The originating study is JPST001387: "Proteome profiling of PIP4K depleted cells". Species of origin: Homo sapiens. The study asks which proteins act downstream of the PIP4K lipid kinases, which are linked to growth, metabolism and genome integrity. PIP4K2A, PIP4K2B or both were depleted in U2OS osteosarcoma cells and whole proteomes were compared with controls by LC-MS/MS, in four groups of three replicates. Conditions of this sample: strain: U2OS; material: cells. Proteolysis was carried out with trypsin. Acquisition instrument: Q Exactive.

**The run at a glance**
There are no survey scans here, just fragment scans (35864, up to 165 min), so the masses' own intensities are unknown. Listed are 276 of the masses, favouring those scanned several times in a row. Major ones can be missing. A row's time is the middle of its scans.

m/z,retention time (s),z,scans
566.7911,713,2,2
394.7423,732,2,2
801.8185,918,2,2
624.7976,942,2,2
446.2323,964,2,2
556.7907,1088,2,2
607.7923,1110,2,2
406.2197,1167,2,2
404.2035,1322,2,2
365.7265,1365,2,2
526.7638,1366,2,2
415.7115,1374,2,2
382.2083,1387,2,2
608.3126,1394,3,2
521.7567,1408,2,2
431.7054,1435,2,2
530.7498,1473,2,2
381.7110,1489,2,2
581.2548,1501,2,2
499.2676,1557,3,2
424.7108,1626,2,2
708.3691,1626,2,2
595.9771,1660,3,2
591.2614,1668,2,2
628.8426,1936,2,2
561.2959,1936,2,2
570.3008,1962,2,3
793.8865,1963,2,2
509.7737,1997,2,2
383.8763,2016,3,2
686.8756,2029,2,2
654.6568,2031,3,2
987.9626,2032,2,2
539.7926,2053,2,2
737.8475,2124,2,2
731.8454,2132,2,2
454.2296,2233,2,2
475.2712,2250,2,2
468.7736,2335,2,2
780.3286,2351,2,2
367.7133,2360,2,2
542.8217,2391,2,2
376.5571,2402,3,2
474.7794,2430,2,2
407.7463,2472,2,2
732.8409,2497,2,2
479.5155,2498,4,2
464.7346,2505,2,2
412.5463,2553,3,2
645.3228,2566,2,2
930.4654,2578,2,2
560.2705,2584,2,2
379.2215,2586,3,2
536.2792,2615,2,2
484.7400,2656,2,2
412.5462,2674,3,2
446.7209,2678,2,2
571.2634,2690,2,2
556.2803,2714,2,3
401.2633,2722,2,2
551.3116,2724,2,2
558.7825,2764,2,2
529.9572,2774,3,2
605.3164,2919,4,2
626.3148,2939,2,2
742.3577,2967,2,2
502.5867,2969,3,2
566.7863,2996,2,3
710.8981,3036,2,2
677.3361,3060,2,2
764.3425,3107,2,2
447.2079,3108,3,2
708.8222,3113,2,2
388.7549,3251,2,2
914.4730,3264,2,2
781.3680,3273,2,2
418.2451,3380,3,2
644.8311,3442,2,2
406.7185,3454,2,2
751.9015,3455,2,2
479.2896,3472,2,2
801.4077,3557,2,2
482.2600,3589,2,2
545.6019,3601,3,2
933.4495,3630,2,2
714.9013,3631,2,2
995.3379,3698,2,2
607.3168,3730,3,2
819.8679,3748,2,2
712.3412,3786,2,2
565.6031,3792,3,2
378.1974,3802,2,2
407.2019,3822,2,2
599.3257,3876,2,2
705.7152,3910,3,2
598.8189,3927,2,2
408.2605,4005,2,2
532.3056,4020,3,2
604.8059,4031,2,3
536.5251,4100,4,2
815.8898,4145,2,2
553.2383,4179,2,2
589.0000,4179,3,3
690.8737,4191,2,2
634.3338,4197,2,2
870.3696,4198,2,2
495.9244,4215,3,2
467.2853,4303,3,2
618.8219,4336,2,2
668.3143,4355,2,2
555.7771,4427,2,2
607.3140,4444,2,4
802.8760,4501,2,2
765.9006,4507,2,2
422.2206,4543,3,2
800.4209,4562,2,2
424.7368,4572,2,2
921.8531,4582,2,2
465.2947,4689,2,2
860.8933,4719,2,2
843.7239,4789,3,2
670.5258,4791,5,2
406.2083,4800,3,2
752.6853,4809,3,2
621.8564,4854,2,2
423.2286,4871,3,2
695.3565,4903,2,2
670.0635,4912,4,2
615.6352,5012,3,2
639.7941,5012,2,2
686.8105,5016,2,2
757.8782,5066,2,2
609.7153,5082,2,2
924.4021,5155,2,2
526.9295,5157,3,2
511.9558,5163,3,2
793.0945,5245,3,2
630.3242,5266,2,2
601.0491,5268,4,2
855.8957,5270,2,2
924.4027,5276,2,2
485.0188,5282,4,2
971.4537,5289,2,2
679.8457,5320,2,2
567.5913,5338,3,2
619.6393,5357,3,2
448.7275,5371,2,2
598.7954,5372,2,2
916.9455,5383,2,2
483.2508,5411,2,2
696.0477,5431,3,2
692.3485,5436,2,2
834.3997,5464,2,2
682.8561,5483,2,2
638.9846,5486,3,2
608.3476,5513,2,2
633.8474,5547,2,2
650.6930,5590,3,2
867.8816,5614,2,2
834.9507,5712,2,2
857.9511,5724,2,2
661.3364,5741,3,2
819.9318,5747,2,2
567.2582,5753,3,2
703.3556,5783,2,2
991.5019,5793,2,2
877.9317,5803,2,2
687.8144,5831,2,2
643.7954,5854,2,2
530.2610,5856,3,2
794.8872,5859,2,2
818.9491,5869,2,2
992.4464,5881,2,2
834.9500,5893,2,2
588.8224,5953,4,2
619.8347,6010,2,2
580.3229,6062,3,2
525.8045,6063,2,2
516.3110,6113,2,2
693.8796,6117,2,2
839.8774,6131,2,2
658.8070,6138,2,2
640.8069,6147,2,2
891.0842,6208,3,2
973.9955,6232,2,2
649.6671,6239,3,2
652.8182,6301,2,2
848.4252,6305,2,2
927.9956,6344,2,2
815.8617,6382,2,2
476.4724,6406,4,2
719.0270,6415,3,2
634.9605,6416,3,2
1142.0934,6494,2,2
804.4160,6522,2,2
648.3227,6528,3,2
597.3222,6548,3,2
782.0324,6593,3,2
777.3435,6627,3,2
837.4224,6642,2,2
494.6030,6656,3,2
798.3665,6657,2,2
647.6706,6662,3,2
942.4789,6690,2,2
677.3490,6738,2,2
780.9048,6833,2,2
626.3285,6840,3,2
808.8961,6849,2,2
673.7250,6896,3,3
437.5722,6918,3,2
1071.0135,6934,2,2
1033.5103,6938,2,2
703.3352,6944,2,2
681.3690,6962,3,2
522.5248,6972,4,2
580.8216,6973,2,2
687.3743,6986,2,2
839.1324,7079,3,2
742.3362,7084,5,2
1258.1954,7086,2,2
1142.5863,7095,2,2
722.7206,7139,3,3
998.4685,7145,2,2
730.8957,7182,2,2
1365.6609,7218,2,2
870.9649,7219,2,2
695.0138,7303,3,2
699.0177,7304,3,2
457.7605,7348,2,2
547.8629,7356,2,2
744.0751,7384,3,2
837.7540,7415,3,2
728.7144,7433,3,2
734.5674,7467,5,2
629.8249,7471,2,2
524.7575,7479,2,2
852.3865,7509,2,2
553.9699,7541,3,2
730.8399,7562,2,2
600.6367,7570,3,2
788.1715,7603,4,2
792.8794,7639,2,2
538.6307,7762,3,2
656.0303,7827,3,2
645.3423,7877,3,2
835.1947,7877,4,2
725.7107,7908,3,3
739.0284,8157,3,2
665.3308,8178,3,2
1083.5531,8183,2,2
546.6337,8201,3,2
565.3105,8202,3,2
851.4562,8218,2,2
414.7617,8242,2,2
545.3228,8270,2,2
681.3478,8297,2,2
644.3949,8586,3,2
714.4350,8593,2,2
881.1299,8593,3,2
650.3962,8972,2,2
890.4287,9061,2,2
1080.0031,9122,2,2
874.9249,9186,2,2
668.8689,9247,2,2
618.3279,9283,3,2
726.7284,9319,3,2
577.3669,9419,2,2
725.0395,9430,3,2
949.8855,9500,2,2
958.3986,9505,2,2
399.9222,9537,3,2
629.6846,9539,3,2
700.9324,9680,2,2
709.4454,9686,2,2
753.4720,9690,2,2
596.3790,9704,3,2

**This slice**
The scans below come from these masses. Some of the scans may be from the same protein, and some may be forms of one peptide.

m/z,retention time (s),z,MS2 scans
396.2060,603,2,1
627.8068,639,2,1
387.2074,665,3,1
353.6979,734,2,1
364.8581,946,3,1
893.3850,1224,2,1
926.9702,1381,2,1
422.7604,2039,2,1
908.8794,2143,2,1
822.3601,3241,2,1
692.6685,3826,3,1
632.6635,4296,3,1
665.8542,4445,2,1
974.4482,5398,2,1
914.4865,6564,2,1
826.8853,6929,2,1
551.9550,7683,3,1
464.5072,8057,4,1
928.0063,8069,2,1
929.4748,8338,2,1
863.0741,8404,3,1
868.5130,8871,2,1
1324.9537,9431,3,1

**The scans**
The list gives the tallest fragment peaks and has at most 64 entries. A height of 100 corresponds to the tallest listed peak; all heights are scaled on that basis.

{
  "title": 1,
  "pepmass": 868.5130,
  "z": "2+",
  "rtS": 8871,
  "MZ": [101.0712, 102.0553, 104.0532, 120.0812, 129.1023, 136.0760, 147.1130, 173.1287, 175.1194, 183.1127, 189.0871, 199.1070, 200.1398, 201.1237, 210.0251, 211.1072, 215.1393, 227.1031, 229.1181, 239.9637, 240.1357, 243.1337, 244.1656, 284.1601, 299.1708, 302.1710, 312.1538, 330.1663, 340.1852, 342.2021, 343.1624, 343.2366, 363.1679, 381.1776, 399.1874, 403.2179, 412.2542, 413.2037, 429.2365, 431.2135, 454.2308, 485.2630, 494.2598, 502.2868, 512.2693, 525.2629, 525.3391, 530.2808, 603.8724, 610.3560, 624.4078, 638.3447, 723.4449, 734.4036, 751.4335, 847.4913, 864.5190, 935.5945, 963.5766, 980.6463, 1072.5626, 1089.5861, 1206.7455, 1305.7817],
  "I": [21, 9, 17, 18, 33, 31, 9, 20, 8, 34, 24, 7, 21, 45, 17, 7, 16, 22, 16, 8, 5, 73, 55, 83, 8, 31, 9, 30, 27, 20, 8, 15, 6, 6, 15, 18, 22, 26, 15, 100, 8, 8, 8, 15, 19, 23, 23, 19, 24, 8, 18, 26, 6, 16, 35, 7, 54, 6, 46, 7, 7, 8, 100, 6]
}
Candidate peptides:
- TSLEVPEINALLLVPK	firm
Annotated peaks: 147.1130: y1 | 244.1656: y2 | 343.2366: y3 | 980.6463: y9 | 1206.7455: y11 | 603.8724: y11^2 | 189.0871: b2 | 302.1710: b3 | 431.2135: b4 | 530.2808: b5 | 129.1023: y1-18 | 284.1601: b3-18 | 413.2037: b4-18 | 512.2693: b5-18 | 403.2179: a4 | 502.2868: a5 | 299.1708: INA internal | 312.1538: SLE-18 internal | 330.1663: SLE internal | 340.1852: PEI internal | 342.2021: LEV internal | 412.2542: INAL internal | 429.2365: SLEV internal | 454.2308: PEIN internal | 525.2629: PEINA internal | 102.0553: imm(E)

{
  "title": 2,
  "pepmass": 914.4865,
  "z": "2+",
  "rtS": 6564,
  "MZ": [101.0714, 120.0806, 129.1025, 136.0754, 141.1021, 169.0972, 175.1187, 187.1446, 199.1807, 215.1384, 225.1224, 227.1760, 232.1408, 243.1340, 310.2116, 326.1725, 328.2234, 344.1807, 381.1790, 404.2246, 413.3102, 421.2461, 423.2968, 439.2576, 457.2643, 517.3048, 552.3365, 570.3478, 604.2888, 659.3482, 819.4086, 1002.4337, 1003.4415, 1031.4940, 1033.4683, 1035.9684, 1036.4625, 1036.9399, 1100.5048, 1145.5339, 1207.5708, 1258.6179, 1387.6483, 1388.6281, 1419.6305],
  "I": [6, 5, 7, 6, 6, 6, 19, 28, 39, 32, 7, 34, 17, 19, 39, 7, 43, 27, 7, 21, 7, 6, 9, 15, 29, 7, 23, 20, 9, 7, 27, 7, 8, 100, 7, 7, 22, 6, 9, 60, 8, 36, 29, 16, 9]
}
Candidate peptides:
- LITIEINPDC(cam)AAITQR	firm
Annotated peaks: 175.1187: y1 | 404.2246: y3 | 517.3048: y4 | 819.4086: y7 | 1031.4940: y9 | 1145.5339: y10 | 1258.6179: y11 | 1387.6483: y12 | 227.1760: b2 | 328.2234: b3 | 570.3478: b5 | 310.2116: b3-18 | 423.2968: b4-18 | 552.3365: b5-18 | 199.1807: a2 | 187.1446: IT-28 internal | 215.1384: IT internal | 225.1224: IE-18 internal | 243.1340: IE internal | 326.1725: TIE-18 internal | 344.1807: TIE internal | 457.2643: ITIE internal | 101.0714: imm(Q)

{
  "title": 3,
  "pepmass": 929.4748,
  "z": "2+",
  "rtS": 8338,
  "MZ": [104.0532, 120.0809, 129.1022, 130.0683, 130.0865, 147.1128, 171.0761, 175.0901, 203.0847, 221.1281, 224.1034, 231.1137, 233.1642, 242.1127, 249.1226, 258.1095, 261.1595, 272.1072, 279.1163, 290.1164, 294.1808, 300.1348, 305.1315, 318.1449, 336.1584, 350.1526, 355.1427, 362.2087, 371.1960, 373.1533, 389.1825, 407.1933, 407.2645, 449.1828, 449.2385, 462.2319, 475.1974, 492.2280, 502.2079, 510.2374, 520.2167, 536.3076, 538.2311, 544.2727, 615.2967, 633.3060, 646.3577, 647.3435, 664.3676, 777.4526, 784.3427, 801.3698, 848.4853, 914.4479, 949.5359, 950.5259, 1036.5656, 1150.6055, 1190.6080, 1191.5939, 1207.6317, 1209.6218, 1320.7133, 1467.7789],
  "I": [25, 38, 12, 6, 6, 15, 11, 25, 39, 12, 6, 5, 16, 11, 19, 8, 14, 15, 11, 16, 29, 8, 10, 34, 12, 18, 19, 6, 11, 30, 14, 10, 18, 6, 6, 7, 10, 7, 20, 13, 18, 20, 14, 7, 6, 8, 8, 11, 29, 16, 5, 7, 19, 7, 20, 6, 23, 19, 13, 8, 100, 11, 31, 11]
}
Candidate peptides:
- MASTFIGNSTAIQELFK	good
Annotated peaks: 147.1128: y1 | 294.1808: y2 | 407.2645: y3 | 536.3076: y4 | 664.3676: y5 | 777.4526: y6 | 848.4853: y7 | 949.5359: y8 | 1036.5656: y9 | 1150.6055: y10 | 1207.6317: y11 | 1320.7133: y12 | 1467.7789: y13 | 203.0847: b2 | 290.1164: b3 | 538.2311: b5 | 129.1022: y1-18 | 130.0865: y1-17 | 646.3577: y5-18 | 647.3435: y5-17 | 1190.6080: y11-17 | 272.1072: b3-18 | 373.1533: b4-18 | 520.2167: b5-18 | 633.3060: b6-18 | 175.0901: a2 | 510.2374: a5 | 221.1281: TF-28 internal | 231.1137: TF-18 internal | 233.1642: FI-28 internal | 249.1226: TF internal | 258.1095: QE internal | 261.1595: FI internal | 362.2087: TFI internal | 407.1933: ASTF internal | 449.2385: STFI internal | 104.0532: imm(M) | 120.0809: imm(F)

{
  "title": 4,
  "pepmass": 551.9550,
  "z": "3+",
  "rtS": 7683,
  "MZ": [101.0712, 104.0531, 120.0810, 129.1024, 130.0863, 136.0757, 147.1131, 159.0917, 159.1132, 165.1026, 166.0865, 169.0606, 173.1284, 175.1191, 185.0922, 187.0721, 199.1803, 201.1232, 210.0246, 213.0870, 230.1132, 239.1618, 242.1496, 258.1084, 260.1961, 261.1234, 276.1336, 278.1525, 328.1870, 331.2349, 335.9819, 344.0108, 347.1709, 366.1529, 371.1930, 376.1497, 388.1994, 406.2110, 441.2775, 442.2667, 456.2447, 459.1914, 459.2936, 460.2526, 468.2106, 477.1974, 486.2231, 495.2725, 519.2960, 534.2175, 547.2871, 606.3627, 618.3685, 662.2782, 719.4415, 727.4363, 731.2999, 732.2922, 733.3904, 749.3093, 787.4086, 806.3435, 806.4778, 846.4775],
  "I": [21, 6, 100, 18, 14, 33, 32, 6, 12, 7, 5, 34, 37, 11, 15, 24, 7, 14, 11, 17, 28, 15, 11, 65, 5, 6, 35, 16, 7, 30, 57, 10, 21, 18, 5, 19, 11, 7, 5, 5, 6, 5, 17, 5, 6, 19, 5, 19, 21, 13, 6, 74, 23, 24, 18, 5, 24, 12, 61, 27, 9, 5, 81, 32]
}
Candidate peptides:
- DPYTGQSVSLFQALK	firm
Annotated peaks: 147.1131: y1 | 260.1961: y2 | 331.2349: y3 | 459.2936: y4 | 606.3627: y5 | 719.4415: y6 | 806.4778: y7 | 213.0870: b2 | 376.1497: b3 | 477.1974: b4 | 534.2175: b5 | 662.2782: b6 | 749.3093: b7 | 129.1024: y1-18 | 130.0863: y1-17 | 442.2667: y4-17 | 459.1914: b4-18 | 731.2999: b7-18 | 732.2922: b7-17 | 185.0922: a2 | 173.1284: SL-28 internal | 201.1232: SL internal | 261.1234: PY internal | 276.1336: FQ internal | 347.1709: FQA internal | 460.2526: LFQA internal | 101.0712: imm(Q) | 120.0810: imm(F) | 136.0757: imm(Y)

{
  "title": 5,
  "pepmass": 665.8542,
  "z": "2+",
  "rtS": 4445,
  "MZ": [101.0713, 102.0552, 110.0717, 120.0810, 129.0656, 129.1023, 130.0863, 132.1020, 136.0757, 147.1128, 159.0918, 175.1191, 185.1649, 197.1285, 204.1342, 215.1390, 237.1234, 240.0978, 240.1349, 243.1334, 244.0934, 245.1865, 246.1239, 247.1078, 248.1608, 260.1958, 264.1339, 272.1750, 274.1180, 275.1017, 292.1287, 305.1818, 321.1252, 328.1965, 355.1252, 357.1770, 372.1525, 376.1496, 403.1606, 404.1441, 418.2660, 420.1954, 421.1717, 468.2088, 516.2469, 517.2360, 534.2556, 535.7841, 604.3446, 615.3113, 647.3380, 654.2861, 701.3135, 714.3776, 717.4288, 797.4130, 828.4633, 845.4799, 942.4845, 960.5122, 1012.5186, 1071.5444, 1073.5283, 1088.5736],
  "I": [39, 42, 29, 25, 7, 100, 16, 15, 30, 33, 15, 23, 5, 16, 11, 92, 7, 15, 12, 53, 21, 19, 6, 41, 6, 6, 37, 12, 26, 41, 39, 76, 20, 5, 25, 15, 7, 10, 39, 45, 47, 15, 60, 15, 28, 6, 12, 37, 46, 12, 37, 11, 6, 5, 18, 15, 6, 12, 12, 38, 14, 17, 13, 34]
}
Candidate peptides:
- LEQDQLWIGTK	firm
Annotated peaks: 147.1128: y1 | 248.1608: y2 | 305.1818: y3 | 418.2660: y4 | 604.3446: y5 | 717.4288: y6 | 845.4799: y7 | 960.5122: y8 | 1088.5736: y9 | 243.1334: b2 | 129.1023: y1-18 | 130.0863: y1-17 | 828.4633: y7-17 | 1071.5444: y9-17 | 535.7841: y9-18^2 | 468.2088: b4-18 | 215.1390: a2 | 357.1770: DQL internal | 372.1525: QDQ internal | 101.0713: imm(Q) | 102.0552: imm(E) | 159.0918: imm(W)

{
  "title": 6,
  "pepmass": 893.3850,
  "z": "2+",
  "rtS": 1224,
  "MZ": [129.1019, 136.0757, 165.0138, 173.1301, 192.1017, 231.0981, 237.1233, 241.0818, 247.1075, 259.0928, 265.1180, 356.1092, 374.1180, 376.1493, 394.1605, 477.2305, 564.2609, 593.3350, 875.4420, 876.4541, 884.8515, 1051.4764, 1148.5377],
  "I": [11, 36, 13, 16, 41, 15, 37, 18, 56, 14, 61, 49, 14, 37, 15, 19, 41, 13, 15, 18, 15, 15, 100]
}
Candidate peptides:
- YTEEDPSGETLSSENK	good
Annotated peaks: 477.2305: y4 | 564.2609: y5 | 1148.5377: y11 | 265.1180: b2 | 394.1605: b3 | 129.1019: y1-18 | 247.1075: b2-18 | 376.1493: b3-18 | 237.1233: a2 | 231.0981: TE internal | 241.0818: EE-18 internal | 259.0928: EE internal | 356.1092: EED-18 internal | 374.1180: EED internal | 136.0757: imm(Y)

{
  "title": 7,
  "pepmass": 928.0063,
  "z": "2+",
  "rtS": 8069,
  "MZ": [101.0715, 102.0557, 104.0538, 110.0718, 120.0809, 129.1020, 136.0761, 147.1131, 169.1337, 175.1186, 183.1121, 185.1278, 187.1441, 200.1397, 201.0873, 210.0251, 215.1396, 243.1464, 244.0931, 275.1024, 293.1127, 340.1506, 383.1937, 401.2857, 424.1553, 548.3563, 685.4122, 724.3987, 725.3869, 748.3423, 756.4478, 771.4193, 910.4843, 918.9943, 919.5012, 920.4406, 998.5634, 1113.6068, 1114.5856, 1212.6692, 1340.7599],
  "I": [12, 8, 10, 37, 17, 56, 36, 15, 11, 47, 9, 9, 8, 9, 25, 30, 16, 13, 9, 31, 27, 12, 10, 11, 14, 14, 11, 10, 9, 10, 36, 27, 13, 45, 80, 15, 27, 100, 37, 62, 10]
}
Candidate peptides:
- EALSNKVDELAHFLLR	firm
Annotated peaks: 175.1186: y1 | 401.2857: y3 | 548.3563: y4 | 685.4122: y5 | 756.4478: y6 | 998.5634: y8 | 1113.6068: y9 | 1212.6692: y10 | 1340.7599: y11 | 771.4193: y13^2 | 201.0873: b2 | 383.1937: b4-18 | 724.3987: b7-18 | 725.3869: b7-17 | 102.0557: a1 | 918.9943: parent-18^2 | 919.5012: parent-17^2 | 185.1278: AL internal | 243.1464: NK internal | 110.0718: imm(H) | 120.0809: imm(F)

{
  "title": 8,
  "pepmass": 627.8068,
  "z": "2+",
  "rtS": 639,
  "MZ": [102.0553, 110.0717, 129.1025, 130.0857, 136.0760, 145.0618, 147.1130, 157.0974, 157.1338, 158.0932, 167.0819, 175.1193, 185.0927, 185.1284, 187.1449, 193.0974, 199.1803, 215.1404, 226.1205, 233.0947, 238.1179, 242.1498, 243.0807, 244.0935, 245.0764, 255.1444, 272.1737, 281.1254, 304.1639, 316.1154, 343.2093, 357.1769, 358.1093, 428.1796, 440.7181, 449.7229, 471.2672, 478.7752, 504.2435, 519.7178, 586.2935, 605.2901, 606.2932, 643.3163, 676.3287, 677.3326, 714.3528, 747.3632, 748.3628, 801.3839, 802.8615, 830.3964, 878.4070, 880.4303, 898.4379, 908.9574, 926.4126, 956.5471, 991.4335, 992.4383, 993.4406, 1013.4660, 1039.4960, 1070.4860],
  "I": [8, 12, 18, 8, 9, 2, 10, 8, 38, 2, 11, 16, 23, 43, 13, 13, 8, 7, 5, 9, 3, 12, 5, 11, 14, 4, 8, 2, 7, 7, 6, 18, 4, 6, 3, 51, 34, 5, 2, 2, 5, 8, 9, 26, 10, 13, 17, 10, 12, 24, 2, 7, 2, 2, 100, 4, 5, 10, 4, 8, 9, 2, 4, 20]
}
Candidate peptides:
- LAGDPSAGDGAAPR	firm
Annotated peaks: 175.1193: y1 | 272.1737: y2 | 343.2093: y3 | 471.2672: y5 | 586.2935: y6 | 643.3163: y7 | 714.3528: y8 | 801.3839: y9 | 898.4379: y10 | 449.7229: y10^2 | 1013.4660: y11 | 1070.4860: y12 | 185.1284: b2 | 242.1498: b3 | 357.1769: b4 | 158.0932: y1-17 | 255.1444: y2-17 | 880.4303: y10-18 | 440.7181: y10-18^2 | 157.1338: a2 | 157.0974: PS-28 internal | 167.0819: PS-18 internal | 185.0927: PS internal | 244.0935: AGD internal | 428.1796: PSAGD internal
Another precursor seems to contribute: EMDEAATAEER (2+), giving 304.1639: y2 | 504.2435: y4 | 605.2901: y5 | 676.3287: y6 | 747.3632: y7 | 991.4335: y9

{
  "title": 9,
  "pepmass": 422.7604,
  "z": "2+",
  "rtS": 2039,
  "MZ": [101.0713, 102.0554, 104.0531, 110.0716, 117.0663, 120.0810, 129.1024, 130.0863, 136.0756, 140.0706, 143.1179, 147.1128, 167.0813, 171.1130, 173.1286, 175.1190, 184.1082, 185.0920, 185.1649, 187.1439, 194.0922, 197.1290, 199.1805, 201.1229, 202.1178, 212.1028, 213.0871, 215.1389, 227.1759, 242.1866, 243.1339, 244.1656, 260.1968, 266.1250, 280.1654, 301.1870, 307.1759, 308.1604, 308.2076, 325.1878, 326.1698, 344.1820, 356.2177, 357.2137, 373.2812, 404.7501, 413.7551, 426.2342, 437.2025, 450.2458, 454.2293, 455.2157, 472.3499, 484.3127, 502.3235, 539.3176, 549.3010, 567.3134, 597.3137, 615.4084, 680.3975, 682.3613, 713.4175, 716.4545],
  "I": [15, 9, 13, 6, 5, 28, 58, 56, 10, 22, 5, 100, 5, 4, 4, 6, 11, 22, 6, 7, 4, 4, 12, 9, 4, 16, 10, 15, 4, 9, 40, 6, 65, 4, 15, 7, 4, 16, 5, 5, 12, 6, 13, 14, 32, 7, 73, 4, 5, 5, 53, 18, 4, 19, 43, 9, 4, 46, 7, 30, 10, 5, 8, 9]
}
Candidate peptides:
- QTLEILK	tentative
- QTIELLK	tentative
The I/L forms fit the peaks equally well.
Annotated peaks (top candidate): 147.1128: y1 | 260.1968: y2 | 373.2812: y3 | 502.3235: y4 | 615.4084: y5 | 308.2076: y5^2 | 716.4545: y6 | 129.1024: y1-18 | 130.0863: y1-17 | 242.1866: y2-18 | 484.3127: y4-18 | 212.1028: b2-18 | 213.0871: b2-17 | 325.1878: b3-18 | 326.1698: b3-17 | 454.2293: b4-18 | 455.2157: b4-17 | 567.3134: b5-18 | 680.3975: b6-18 | 101.0713: a1 | 202.1178: a2 | 413.7551: parent-18^2 | 187.1439: TL-28 internal | 197.1290: TL-18 internal | 199.1805: IL-28 internal | 215.1389: TL internal | 227.1759: IL internal | 243.1339: LE internal | 344.1820: TLE internal | 356.2177: LEI internal | 102.0554: imm(E)

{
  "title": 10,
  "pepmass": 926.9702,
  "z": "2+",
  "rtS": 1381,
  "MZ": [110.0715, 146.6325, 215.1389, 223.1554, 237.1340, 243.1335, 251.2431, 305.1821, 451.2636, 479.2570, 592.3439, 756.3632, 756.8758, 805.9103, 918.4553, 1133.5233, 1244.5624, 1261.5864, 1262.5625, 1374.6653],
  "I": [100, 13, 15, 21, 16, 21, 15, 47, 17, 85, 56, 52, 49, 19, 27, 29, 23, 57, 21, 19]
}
Candidate peptides:
- EIVHIQAGQC(cam)GNQIGTK	good
Annotated peaks: 305.1821: y3 | 1133.5233: y11 | 1261.5864: y12 | 1374.6653: y13 | 756.3632: y14^2 | 805.9103: y15^2 | 243.1335: b2 | 479.2570: b4 | 592.3439: b5 | 1244.5624: y12-17 | 215.1389: a2 | 451.2636: a4 | 918.4553: parent-17^2 | 237.1340: VH internal | 110.0715: imm(H)

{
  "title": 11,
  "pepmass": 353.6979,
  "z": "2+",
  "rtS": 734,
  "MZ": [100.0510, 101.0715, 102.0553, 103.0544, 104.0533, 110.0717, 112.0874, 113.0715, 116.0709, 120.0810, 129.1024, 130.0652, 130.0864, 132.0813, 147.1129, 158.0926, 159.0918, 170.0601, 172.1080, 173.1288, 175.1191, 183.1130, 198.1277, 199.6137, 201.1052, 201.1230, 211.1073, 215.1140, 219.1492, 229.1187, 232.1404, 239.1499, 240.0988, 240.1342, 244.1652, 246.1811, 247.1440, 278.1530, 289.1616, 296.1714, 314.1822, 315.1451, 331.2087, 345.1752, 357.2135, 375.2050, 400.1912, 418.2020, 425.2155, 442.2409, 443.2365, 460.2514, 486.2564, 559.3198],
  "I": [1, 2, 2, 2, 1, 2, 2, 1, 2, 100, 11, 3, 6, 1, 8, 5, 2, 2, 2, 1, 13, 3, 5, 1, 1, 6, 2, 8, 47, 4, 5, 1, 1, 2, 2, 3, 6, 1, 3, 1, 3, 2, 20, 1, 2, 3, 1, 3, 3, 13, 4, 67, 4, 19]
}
Candidate peptides: no peptide assigned

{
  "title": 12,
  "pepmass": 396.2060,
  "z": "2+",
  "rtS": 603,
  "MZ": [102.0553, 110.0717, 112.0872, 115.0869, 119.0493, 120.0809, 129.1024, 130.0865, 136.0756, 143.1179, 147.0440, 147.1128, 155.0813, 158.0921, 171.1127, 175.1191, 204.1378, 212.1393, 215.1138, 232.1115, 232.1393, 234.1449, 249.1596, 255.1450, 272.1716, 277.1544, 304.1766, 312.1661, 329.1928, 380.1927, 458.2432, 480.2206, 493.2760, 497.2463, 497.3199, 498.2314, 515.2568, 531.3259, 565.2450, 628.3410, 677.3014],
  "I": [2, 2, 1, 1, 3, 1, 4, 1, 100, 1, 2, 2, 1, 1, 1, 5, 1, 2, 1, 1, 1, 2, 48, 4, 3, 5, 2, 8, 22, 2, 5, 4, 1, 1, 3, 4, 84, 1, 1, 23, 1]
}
Candidate peptides:
- YLGEGPR	firm
Annotated peaks: 175.1191: y1 | 272.1716: y2 | 329.1928: y3 | 515.2568: y5 | 628.3410: y6 | 277.1544: b2 | 158.0921: y1-17 | 255.1450: y2-17 | 312.1661: y3-17 | 497.2463: y5-18 | 498.2314: y5-17 | 249.1596: a2 | 143.1179: LG-28 internal | 155.0813: GP internal | 171.1127: LG internal | 102.0553: imm(E) | 112.0872: imm(R-17) | 136.0756: imm(Y)

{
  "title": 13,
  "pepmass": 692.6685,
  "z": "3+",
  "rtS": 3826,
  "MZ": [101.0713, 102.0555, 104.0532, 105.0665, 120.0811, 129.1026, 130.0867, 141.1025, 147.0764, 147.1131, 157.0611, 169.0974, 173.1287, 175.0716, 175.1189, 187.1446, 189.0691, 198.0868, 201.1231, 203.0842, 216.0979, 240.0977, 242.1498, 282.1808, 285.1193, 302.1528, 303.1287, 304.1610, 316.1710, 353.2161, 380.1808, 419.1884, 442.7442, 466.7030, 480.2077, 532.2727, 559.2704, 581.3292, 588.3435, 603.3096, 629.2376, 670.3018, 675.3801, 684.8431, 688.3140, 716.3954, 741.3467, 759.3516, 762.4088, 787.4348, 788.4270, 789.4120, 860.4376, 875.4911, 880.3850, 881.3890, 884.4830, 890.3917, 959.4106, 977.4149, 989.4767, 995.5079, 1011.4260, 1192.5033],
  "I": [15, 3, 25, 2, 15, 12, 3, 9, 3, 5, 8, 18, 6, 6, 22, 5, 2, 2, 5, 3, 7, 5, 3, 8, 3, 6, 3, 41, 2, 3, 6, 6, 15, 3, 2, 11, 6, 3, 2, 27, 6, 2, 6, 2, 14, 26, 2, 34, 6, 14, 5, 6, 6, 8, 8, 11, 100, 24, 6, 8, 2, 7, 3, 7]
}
Candidate peptides:
- KTDDVEAMSSQPALALDER	firm
Annotated peaks: 175.1189: y1 | 304.1610: y2 | 419.1884: y3 | 532.2727: y4 | 603.3096: y5 | 716.3954: y6 | 787.4348: y7 | 884.4830: y8 | 442.7442: y8^2 | 559.2704: b5 | 688.3140: b6 | 759.3516: b7 | 380.1808: b7^2 | 890.3917: b8 | 977.4149: b9 | 1192.5033: b11 | 995.5079: y9-17 | 670.3018: b6-18 | 741.3467: b7-18 | 959.4106: b9-18 | 480.2077: b9-18^2 | 141.1025: PA-28 internal | 147.0764: SS-28 internal | 157.0611: SS-18 internal | 169.0974: PA internal | 175.0716: SS internal | 198.0868: SQ-18 internal | 203.0842: AM internal | 216.0979: SQ internal | 282.1808: PAL internal | 285.1193: SSQ-18 internal | 303.1287: SSQ internal | 353.2161: PALA internal | 581.3292: PALALD internal | 101.0713: imm(Q) | 102.0555: imm(E) | 104.0532: imm(M)

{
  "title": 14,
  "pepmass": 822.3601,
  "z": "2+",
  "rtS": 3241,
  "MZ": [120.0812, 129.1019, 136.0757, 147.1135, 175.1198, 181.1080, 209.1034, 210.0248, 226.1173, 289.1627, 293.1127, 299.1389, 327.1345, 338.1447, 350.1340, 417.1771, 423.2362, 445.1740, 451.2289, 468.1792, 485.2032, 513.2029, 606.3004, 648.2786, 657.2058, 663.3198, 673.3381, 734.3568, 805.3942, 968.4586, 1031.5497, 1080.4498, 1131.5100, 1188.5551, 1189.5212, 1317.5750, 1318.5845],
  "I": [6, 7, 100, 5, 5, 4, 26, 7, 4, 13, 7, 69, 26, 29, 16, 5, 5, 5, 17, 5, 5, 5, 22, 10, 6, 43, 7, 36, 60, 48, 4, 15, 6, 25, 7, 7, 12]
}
Candidate peptides:
- YYEGYYAAGPGYGGR	firm
Annotated peaks: 175.1198: y1 | 289.1627: y3 | 606.3004: y6 | 663.3198: y7 | 734.3568: y8 | 805.3942: y9 | 968.4586: y10 | 1131.5100: y11 | 1188.5551: y12 | 1317.5750: y13 | 327.1345: b2 | 513.2029: b4 | 299.1389: a2 | 485.2032: a4 | 226.1173: AGP internal | 293.1127: YE internal | 350.1340: YEG internal | 136.0757: imm(Y)

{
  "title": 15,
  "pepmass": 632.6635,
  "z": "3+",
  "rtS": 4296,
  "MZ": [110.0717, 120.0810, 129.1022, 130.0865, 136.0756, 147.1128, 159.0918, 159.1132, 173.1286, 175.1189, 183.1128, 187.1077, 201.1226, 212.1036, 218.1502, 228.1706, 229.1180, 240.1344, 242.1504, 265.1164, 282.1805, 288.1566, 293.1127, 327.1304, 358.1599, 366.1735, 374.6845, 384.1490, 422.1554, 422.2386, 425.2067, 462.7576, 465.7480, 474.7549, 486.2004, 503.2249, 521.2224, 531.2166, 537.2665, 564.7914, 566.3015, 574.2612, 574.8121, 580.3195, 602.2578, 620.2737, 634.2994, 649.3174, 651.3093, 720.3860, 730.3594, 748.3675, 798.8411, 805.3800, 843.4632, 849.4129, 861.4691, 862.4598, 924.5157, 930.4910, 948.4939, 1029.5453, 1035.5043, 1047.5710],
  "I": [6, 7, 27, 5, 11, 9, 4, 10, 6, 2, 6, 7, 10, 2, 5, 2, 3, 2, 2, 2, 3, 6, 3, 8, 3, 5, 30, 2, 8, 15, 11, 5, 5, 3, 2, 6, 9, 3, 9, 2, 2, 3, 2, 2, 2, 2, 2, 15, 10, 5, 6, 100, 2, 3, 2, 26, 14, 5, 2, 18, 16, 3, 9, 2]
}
Candidate peptides:
- KVYEEVLSVTPNDGFAK	firm
Annotated peaks: 147.1128: y1 | 218.1502: y2 | 183.1128: y3^2 | 422.2386: y4 | 537.2665: y5 | 651.3093: y6 | 748.3675: y7 | 374.6845: y7^2 | 849.4129: y8 | 425.2067: y8^2 | 1035.5043: y10 | 228.1706: b2 | 649.3174: b5 | 861.4691: b7 | 948.4939: b8 | 474.7549: b8^2 | 1047.5710: b9 | 574.8121: b10^2 | 129.1022: y1-18 | 130.0865: y1-17 | 201.1226: y2-17 | 730.3594: y7-18 | 366.1735: y7-17^2 | 843.4632: b7-18 | 930.4910: b8-18 | 465.7480: b8-18^2 | 566.3015: b10-17^2 | 159.1132: SV-28 internal | 187.1077: SV internal | 212.1036: PN internal | 229.1180: EV internal | 265.1164: YE-28 internal | 288.1566: SVT internal | 293.1127: YE internal | 327.1304: PND internal | 358.1599: EEV internal | 384.1490: PNDG internal | 422.1554: YEE internal | 521.2224: VYEE internal | 531.2166: PNDGF internal | 602.2578: PNDGFA internal | 120.0810: imm(F) | 136.0756: imm(Y)

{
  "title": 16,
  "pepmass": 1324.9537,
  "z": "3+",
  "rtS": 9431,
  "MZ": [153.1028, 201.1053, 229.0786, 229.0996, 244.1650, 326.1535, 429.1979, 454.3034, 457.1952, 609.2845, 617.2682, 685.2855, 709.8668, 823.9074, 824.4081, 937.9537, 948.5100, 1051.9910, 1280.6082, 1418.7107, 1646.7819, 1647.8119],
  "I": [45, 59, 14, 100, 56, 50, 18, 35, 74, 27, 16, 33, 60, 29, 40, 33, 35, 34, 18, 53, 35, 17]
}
Candidate peptides:
- GGSGGFTAPVGGPDGTVPMPMPMPMPMPSANTPFSYPLPK	tentative
Annotated peaks: 244.1650: y2 | 454.3034: y4 | 948.5100: y8 | 1418.7107: y13 | 709.8668: y13^2 | 1646.7819: y15 | 823.9074: y15^2 | 937.9537: y17^2 | 1051.9910: y19^2 | 617.2682: b8-18 | 685.2855: PMPMPM internal | 824.4081: y15^2+i

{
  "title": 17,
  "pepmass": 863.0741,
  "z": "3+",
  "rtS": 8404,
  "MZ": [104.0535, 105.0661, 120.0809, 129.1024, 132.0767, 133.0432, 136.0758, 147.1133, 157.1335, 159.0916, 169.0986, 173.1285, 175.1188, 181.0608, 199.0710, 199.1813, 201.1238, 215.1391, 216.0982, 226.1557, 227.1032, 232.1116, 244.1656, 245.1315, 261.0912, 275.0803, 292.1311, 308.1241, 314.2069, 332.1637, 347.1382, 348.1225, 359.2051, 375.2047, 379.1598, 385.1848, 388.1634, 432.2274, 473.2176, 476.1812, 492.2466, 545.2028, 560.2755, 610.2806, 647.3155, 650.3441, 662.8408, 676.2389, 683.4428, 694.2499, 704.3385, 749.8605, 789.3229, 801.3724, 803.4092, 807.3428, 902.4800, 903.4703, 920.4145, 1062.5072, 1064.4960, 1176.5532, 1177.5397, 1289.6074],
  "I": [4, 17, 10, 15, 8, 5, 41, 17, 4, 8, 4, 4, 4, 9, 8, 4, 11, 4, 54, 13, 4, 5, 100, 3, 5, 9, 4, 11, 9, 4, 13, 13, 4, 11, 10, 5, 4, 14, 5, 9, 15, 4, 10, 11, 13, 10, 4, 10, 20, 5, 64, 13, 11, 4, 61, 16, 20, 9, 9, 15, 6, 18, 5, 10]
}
Candidate peptides:
- SQMESMLISGYALNC(cam)VVGSQGMPK	firm
Annotated peaks: 147.1133: y1 | 244.1656: y2 | 375.2047: y3 | 432.2274: y4 | 560.2755: y5 | 647.3155: y6 | 704.3385: y7 | 803.4092: y8 | 902.4800: y9 | 1062.5072: y10 | 1176.5532: y11 | 216.0982: b2 | 347.1382: b3 | 476.1812: b4 | 694.2499: b6 | 807.3428: b7 | 920.4145: b8 | 129.1024: y1-18 | 226.1557: y2-18 | 1177.5397: y22-18^2 | 199.0710: b2-17 | 545.2028: b5-18 | 676.2389: b6-18 | 789.3229: b7-18 | 173.1285: IS-28 internal | 201.1238: IS internal | 245.1315: ML internal | 261.0912: ME internal | 275.0803: NC(cam) internal | 292.1311: GYA internal | 308.1241: SGY internal | 314.2069: LIS internal | 332.1637: SML internal | 348.1225: MES internal | 379.1598: SGYA internal | 388.1634: LNC(cam) internal | 473.2176: NC(cam)VV internal | 104.0535: imm(M) | 133.0432: imm(C(cam)) | 136.0758: imm(Y)

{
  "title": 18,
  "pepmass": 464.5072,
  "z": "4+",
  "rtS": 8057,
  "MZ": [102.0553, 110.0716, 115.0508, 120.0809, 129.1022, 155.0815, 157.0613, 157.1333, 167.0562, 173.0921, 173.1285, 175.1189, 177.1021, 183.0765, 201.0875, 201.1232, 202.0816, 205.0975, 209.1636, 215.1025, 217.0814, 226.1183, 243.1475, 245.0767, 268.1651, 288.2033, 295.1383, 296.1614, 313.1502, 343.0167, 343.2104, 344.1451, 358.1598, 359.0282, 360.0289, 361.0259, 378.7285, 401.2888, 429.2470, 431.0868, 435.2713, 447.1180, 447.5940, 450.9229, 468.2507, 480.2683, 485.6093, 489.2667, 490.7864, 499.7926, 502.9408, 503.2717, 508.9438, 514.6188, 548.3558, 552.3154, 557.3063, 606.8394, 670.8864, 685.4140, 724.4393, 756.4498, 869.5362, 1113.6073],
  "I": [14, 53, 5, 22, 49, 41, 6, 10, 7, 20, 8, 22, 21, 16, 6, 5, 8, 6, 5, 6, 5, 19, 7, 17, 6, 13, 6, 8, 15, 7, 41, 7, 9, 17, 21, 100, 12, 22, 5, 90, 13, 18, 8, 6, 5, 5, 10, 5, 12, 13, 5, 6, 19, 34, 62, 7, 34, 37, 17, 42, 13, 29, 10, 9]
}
The same neutral mass as scan 7, at another charge and at about the same time. Recurring here: scan 7's b2, y1, y3, y4, y5, y6 and y9.
Candidate peptides:
- EALSNKVDELAHFLLR	firm
Annotated peaks: 175.1189: y1 | 288.2033: y2 | 401.2888: y3 | 548.3558: y4 | 685.4140: y5 | 343.2104: y5^2 | 756.4498: y6 | 378.7285: y6^2 | 869.5362: y7 | 435.2713: y7^2 | 499.7926: y8^2 | 1113.6073: y9 | 557.3063: y9^2 | 606.8394: y10^2 | 670.8864: y11^2 | 447.5940: y11^3 | 485.6093: y12^3 | 514.6188: y13^3 | 552.3154: y14^3 | 201.0875: b2 | 490.7864: y8-18^2 | 183.0765: b2-18 | 296.1614: b3-18 | 102.0553: a1 | 173.0921: a2 | 173.1285: LS-28 internal | 201.1232: LS internal | 202.0816: SN internal | 215.1025: VD internal | 217.0814: DE-28 internal | 243.1475: NK internal | 245.0767: DE internal | 344.1451: VDE internal | 358.1598: DEL internal | 429.2470: SNKV internal | 110.0716: imm(H) | 120.0809: imm(F)

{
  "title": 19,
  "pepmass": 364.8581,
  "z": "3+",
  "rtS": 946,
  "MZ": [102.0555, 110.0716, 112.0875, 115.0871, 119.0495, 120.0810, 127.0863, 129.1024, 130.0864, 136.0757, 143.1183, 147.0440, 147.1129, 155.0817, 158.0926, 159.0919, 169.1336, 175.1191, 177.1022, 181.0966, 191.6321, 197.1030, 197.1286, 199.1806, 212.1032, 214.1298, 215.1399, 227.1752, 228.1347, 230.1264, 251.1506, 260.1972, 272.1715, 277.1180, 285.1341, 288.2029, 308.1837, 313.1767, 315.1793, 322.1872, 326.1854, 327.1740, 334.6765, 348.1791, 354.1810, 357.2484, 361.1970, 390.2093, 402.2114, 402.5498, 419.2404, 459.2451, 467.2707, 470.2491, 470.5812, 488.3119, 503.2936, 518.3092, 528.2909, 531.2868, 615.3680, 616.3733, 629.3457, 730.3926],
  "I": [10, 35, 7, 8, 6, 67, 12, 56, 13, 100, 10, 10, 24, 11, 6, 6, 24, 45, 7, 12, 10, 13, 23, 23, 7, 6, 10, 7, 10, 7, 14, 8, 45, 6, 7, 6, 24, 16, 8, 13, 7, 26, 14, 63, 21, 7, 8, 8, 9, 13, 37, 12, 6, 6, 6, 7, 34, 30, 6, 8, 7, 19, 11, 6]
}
Candidate peptides:
- YQATGLHFR	firm
Annotated peaks: 175.1191: y1 | 322.1872: y2 | 459.2451: y3 | 230.1264: y3^2 | 629.3457: y5 | 315.1793: y5^2 | 730.3926: y6 | 158.0926: y1-17 | 110.0716: imm(H) | 112.0875: imm(R-17) | 120.0810: imm(F) | 136.0757: imm(Y)

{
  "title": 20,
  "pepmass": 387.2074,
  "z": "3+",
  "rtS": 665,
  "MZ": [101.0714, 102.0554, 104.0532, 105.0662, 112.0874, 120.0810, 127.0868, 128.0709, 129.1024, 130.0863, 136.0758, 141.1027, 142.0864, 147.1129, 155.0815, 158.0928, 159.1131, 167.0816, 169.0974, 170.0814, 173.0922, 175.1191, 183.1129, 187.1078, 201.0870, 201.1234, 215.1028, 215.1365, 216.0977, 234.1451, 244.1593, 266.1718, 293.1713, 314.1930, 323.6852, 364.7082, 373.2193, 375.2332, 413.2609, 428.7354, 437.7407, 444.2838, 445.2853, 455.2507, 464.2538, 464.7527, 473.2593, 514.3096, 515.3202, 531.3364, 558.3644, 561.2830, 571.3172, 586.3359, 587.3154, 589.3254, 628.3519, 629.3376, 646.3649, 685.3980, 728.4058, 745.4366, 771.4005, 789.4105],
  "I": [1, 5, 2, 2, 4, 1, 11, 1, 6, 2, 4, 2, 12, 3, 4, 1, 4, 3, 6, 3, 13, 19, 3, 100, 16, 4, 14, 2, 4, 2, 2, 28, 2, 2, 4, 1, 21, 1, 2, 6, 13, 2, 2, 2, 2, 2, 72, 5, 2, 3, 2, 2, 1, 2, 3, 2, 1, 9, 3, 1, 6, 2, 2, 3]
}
Candidate peptides:
- DVAEVDTVRR	firm
Annotated peaks: 175.1191: y1 | 531.3364: y4 | 266.1718: y4^2 | 646.3649: y5 | 323.6852: y5^2 | 745.4366: y6 | 373.2193: y6^2 | 437.7407: y7^2 | 473.2593: y8^2 | 215.1028: b2 | 158.0928: y1-17 | 314.1930: y2-17 | 413.2609: y3-17 | 514.3096: y4-17 | 628.3519: y5-18 | 629.3376: y5-17 | 728.4058: y6-17 | 364.7082: y6-17^2 | 428.7354: y7-18^2 | 464.2538: y8-18^2 | 187.1078: a2 | 173.0922: AE-28 internal | 183.1129: TV-18 internal | 201.0870: AE internal | 201.1234: TV internal | 102.0554: imm(E) | 112.0874: imm(R-17) | 464.7527: y8-18^2+i

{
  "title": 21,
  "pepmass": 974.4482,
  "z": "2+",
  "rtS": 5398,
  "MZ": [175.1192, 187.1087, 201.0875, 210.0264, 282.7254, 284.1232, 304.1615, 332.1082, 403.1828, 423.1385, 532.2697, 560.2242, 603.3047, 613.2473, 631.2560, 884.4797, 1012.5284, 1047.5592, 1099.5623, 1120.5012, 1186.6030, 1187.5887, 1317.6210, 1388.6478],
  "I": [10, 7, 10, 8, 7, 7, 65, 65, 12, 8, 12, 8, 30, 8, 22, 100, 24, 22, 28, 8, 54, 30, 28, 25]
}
Compared with scan 13, this peptide measures about 128.10 Da lighter. Recurring here: scan 13's y1, y2, y4, y5 and y8. Moved by the same mass: scan 13's b6 to 560.2242 (b5 here), b7 to 631.2560 (b6 here).
Candidate peptides:
- TDDVEAMSSQPALALDER	firm
Annotated peaks: 175.1192: y1 | 304.1615: y2 | 532.2697: y4 | 603.3047: y5 | 884.4797: y8 | 1012.5284: y9 | 1099.5623: y10 | 1186.6030: y11 | 1317.6210: y12 | 332.1082: b3 | 560.2242: b5 | 631.2560: b6 | 613.2473: b6-18 | 201.0875: EA internal

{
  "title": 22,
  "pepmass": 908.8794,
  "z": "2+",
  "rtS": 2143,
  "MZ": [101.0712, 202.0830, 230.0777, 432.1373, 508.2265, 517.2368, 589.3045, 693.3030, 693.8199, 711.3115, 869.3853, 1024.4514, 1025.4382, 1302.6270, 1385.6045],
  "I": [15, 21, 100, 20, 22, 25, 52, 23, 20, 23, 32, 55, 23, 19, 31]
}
Candidate peptides:
- NDSDPTYGQQGHPNTW	good
Annotated peaks: 517.2368: y4 | 711.3115: y6 | 1024.4514: y9 | 1385.6045: y12 | 693.3030: y12^2 | 230.0777: b2 | 432.1373: b4 | 202.0830: a2 | 101.0712: imm(Q)

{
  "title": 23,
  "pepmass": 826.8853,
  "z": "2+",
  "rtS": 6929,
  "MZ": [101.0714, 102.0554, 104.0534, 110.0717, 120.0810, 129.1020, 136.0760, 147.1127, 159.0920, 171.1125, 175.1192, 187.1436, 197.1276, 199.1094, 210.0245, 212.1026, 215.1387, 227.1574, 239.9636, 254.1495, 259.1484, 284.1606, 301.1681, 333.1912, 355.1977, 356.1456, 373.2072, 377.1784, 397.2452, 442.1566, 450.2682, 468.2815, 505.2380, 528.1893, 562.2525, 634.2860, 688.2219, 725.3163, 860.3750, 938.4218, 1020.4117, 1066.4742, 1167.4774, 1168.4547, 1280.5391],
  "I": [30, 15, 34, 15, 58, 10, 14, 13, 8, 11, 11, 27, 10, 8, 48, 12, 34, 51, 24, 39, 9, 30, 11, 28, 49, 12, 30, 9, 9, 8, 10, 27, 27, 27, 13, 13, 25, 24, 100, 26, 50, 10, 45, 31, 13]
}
Candidate peptides:
- ASLTLFC(cam)PEEGDWK	firm
Annotated peaks: 147.1127: y1 | 333.1912: y2 | 505.2380: y4 | 634.2860: y5 | 860.3750: y7 | 1020.4117: y8 | 1167.4774: y9 | 1280.5391: y10 | 373.2072: b4 | 129.1020: y1-18 | 254.1495: b3-18 | 355.1977: b4-18 | 468.2815: b5-18 | 187.1436: LT-28 internal | 197.1276: LT-18 internal | 215.1387: LT internal | 356.1456: PEE internal | 528.1893: PEEGD internal | 102.0554: imm(E) | 120.0810: imm(F) | 159.0920: imm(W)

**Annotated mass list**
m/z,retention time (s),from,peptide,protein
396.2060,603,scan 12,YLGEGPR,PSMC4
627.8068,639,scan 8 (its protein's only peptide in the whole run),LAGDPSAGDGAAPR,PDXP (rests on one peptide)
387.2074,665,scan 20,DVAEVDTVRR,PLEC
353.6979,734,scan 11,unknown,-
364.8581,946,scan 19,YQATGLHFR,IQGAP3
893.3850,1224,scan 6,YTEEDPSGETLSSENK,ERCC6L
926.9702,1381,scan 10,EIVHIQAGQC(cam)GNQIGTK,TUBB6
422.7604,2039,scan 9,QTLEILK (I or L uncertain),VBP1 (or a close relative)
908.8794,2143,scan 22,NDSDPTYGQQGHPNTW,LPP
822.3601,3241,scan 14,YYEGYYAAGPGYGGR,LPP
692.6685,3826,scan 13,KTDDVEAMSSQPALALDER,MAP1B
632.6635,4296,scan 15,KVYEEVLSVTPNDGFAK,ASPH
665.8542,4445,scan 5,LEQDQLWIGTK,UBFD1
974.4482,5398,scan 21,TDDVEAMSSQPALALDER,MAP1B
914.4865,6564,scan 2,LITIEINPDC(cam)AAITQR,COMT
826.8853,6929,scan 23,ASLTLFC(cam)PEEGDWK,MAP1B
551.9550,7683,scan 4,DPYTGQSVSLFQALK,PLEC
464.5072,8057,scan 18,EALSNKVDELAHFLLR,MAGEA4
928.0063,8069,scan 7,EALSNKVDELAHFLLR,MAGEA4
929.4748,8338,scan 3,MASTFIGNSTAIQELFK,TUBB6
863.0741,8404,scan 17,SQMESMLISGYALNC(cam)VVGSQGMPK,TCP1
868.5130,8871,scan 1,TSLEVPEINALLLVPK,THOC6
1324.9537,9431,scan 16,GGSGGFTAPVGGPDGTVPMPMPMPMPMPSANTPFSYPLPK (uncertain),"IST1 (or a close relative), if the peptide is right"

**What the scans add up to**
- Scans 3 and 10: 2 peptides of Tubulin beta-6 chain (TUBB6, Q9BUF5). These scans cover residues 3-19 and 363-379 of its 446 residues.
- Scans 4 and 20: 2 peptides of Plectin (PLEC, Q15149). These scans cover residues 3146-3155 and 3244-3258 of its 4684 residues.
- Scans 13, 21 and 23: 3 peptides of Microtubule-associated protein 1B (MAP1B, P46821). These scans cover residues 184-197 and 1477-1495 of its 2468 residues.
- Scans 14 and 22: 2 peptides of Lipoma-preferred partner (LPP, Q93052). These scans cover residues 296-326 of its 612 residues.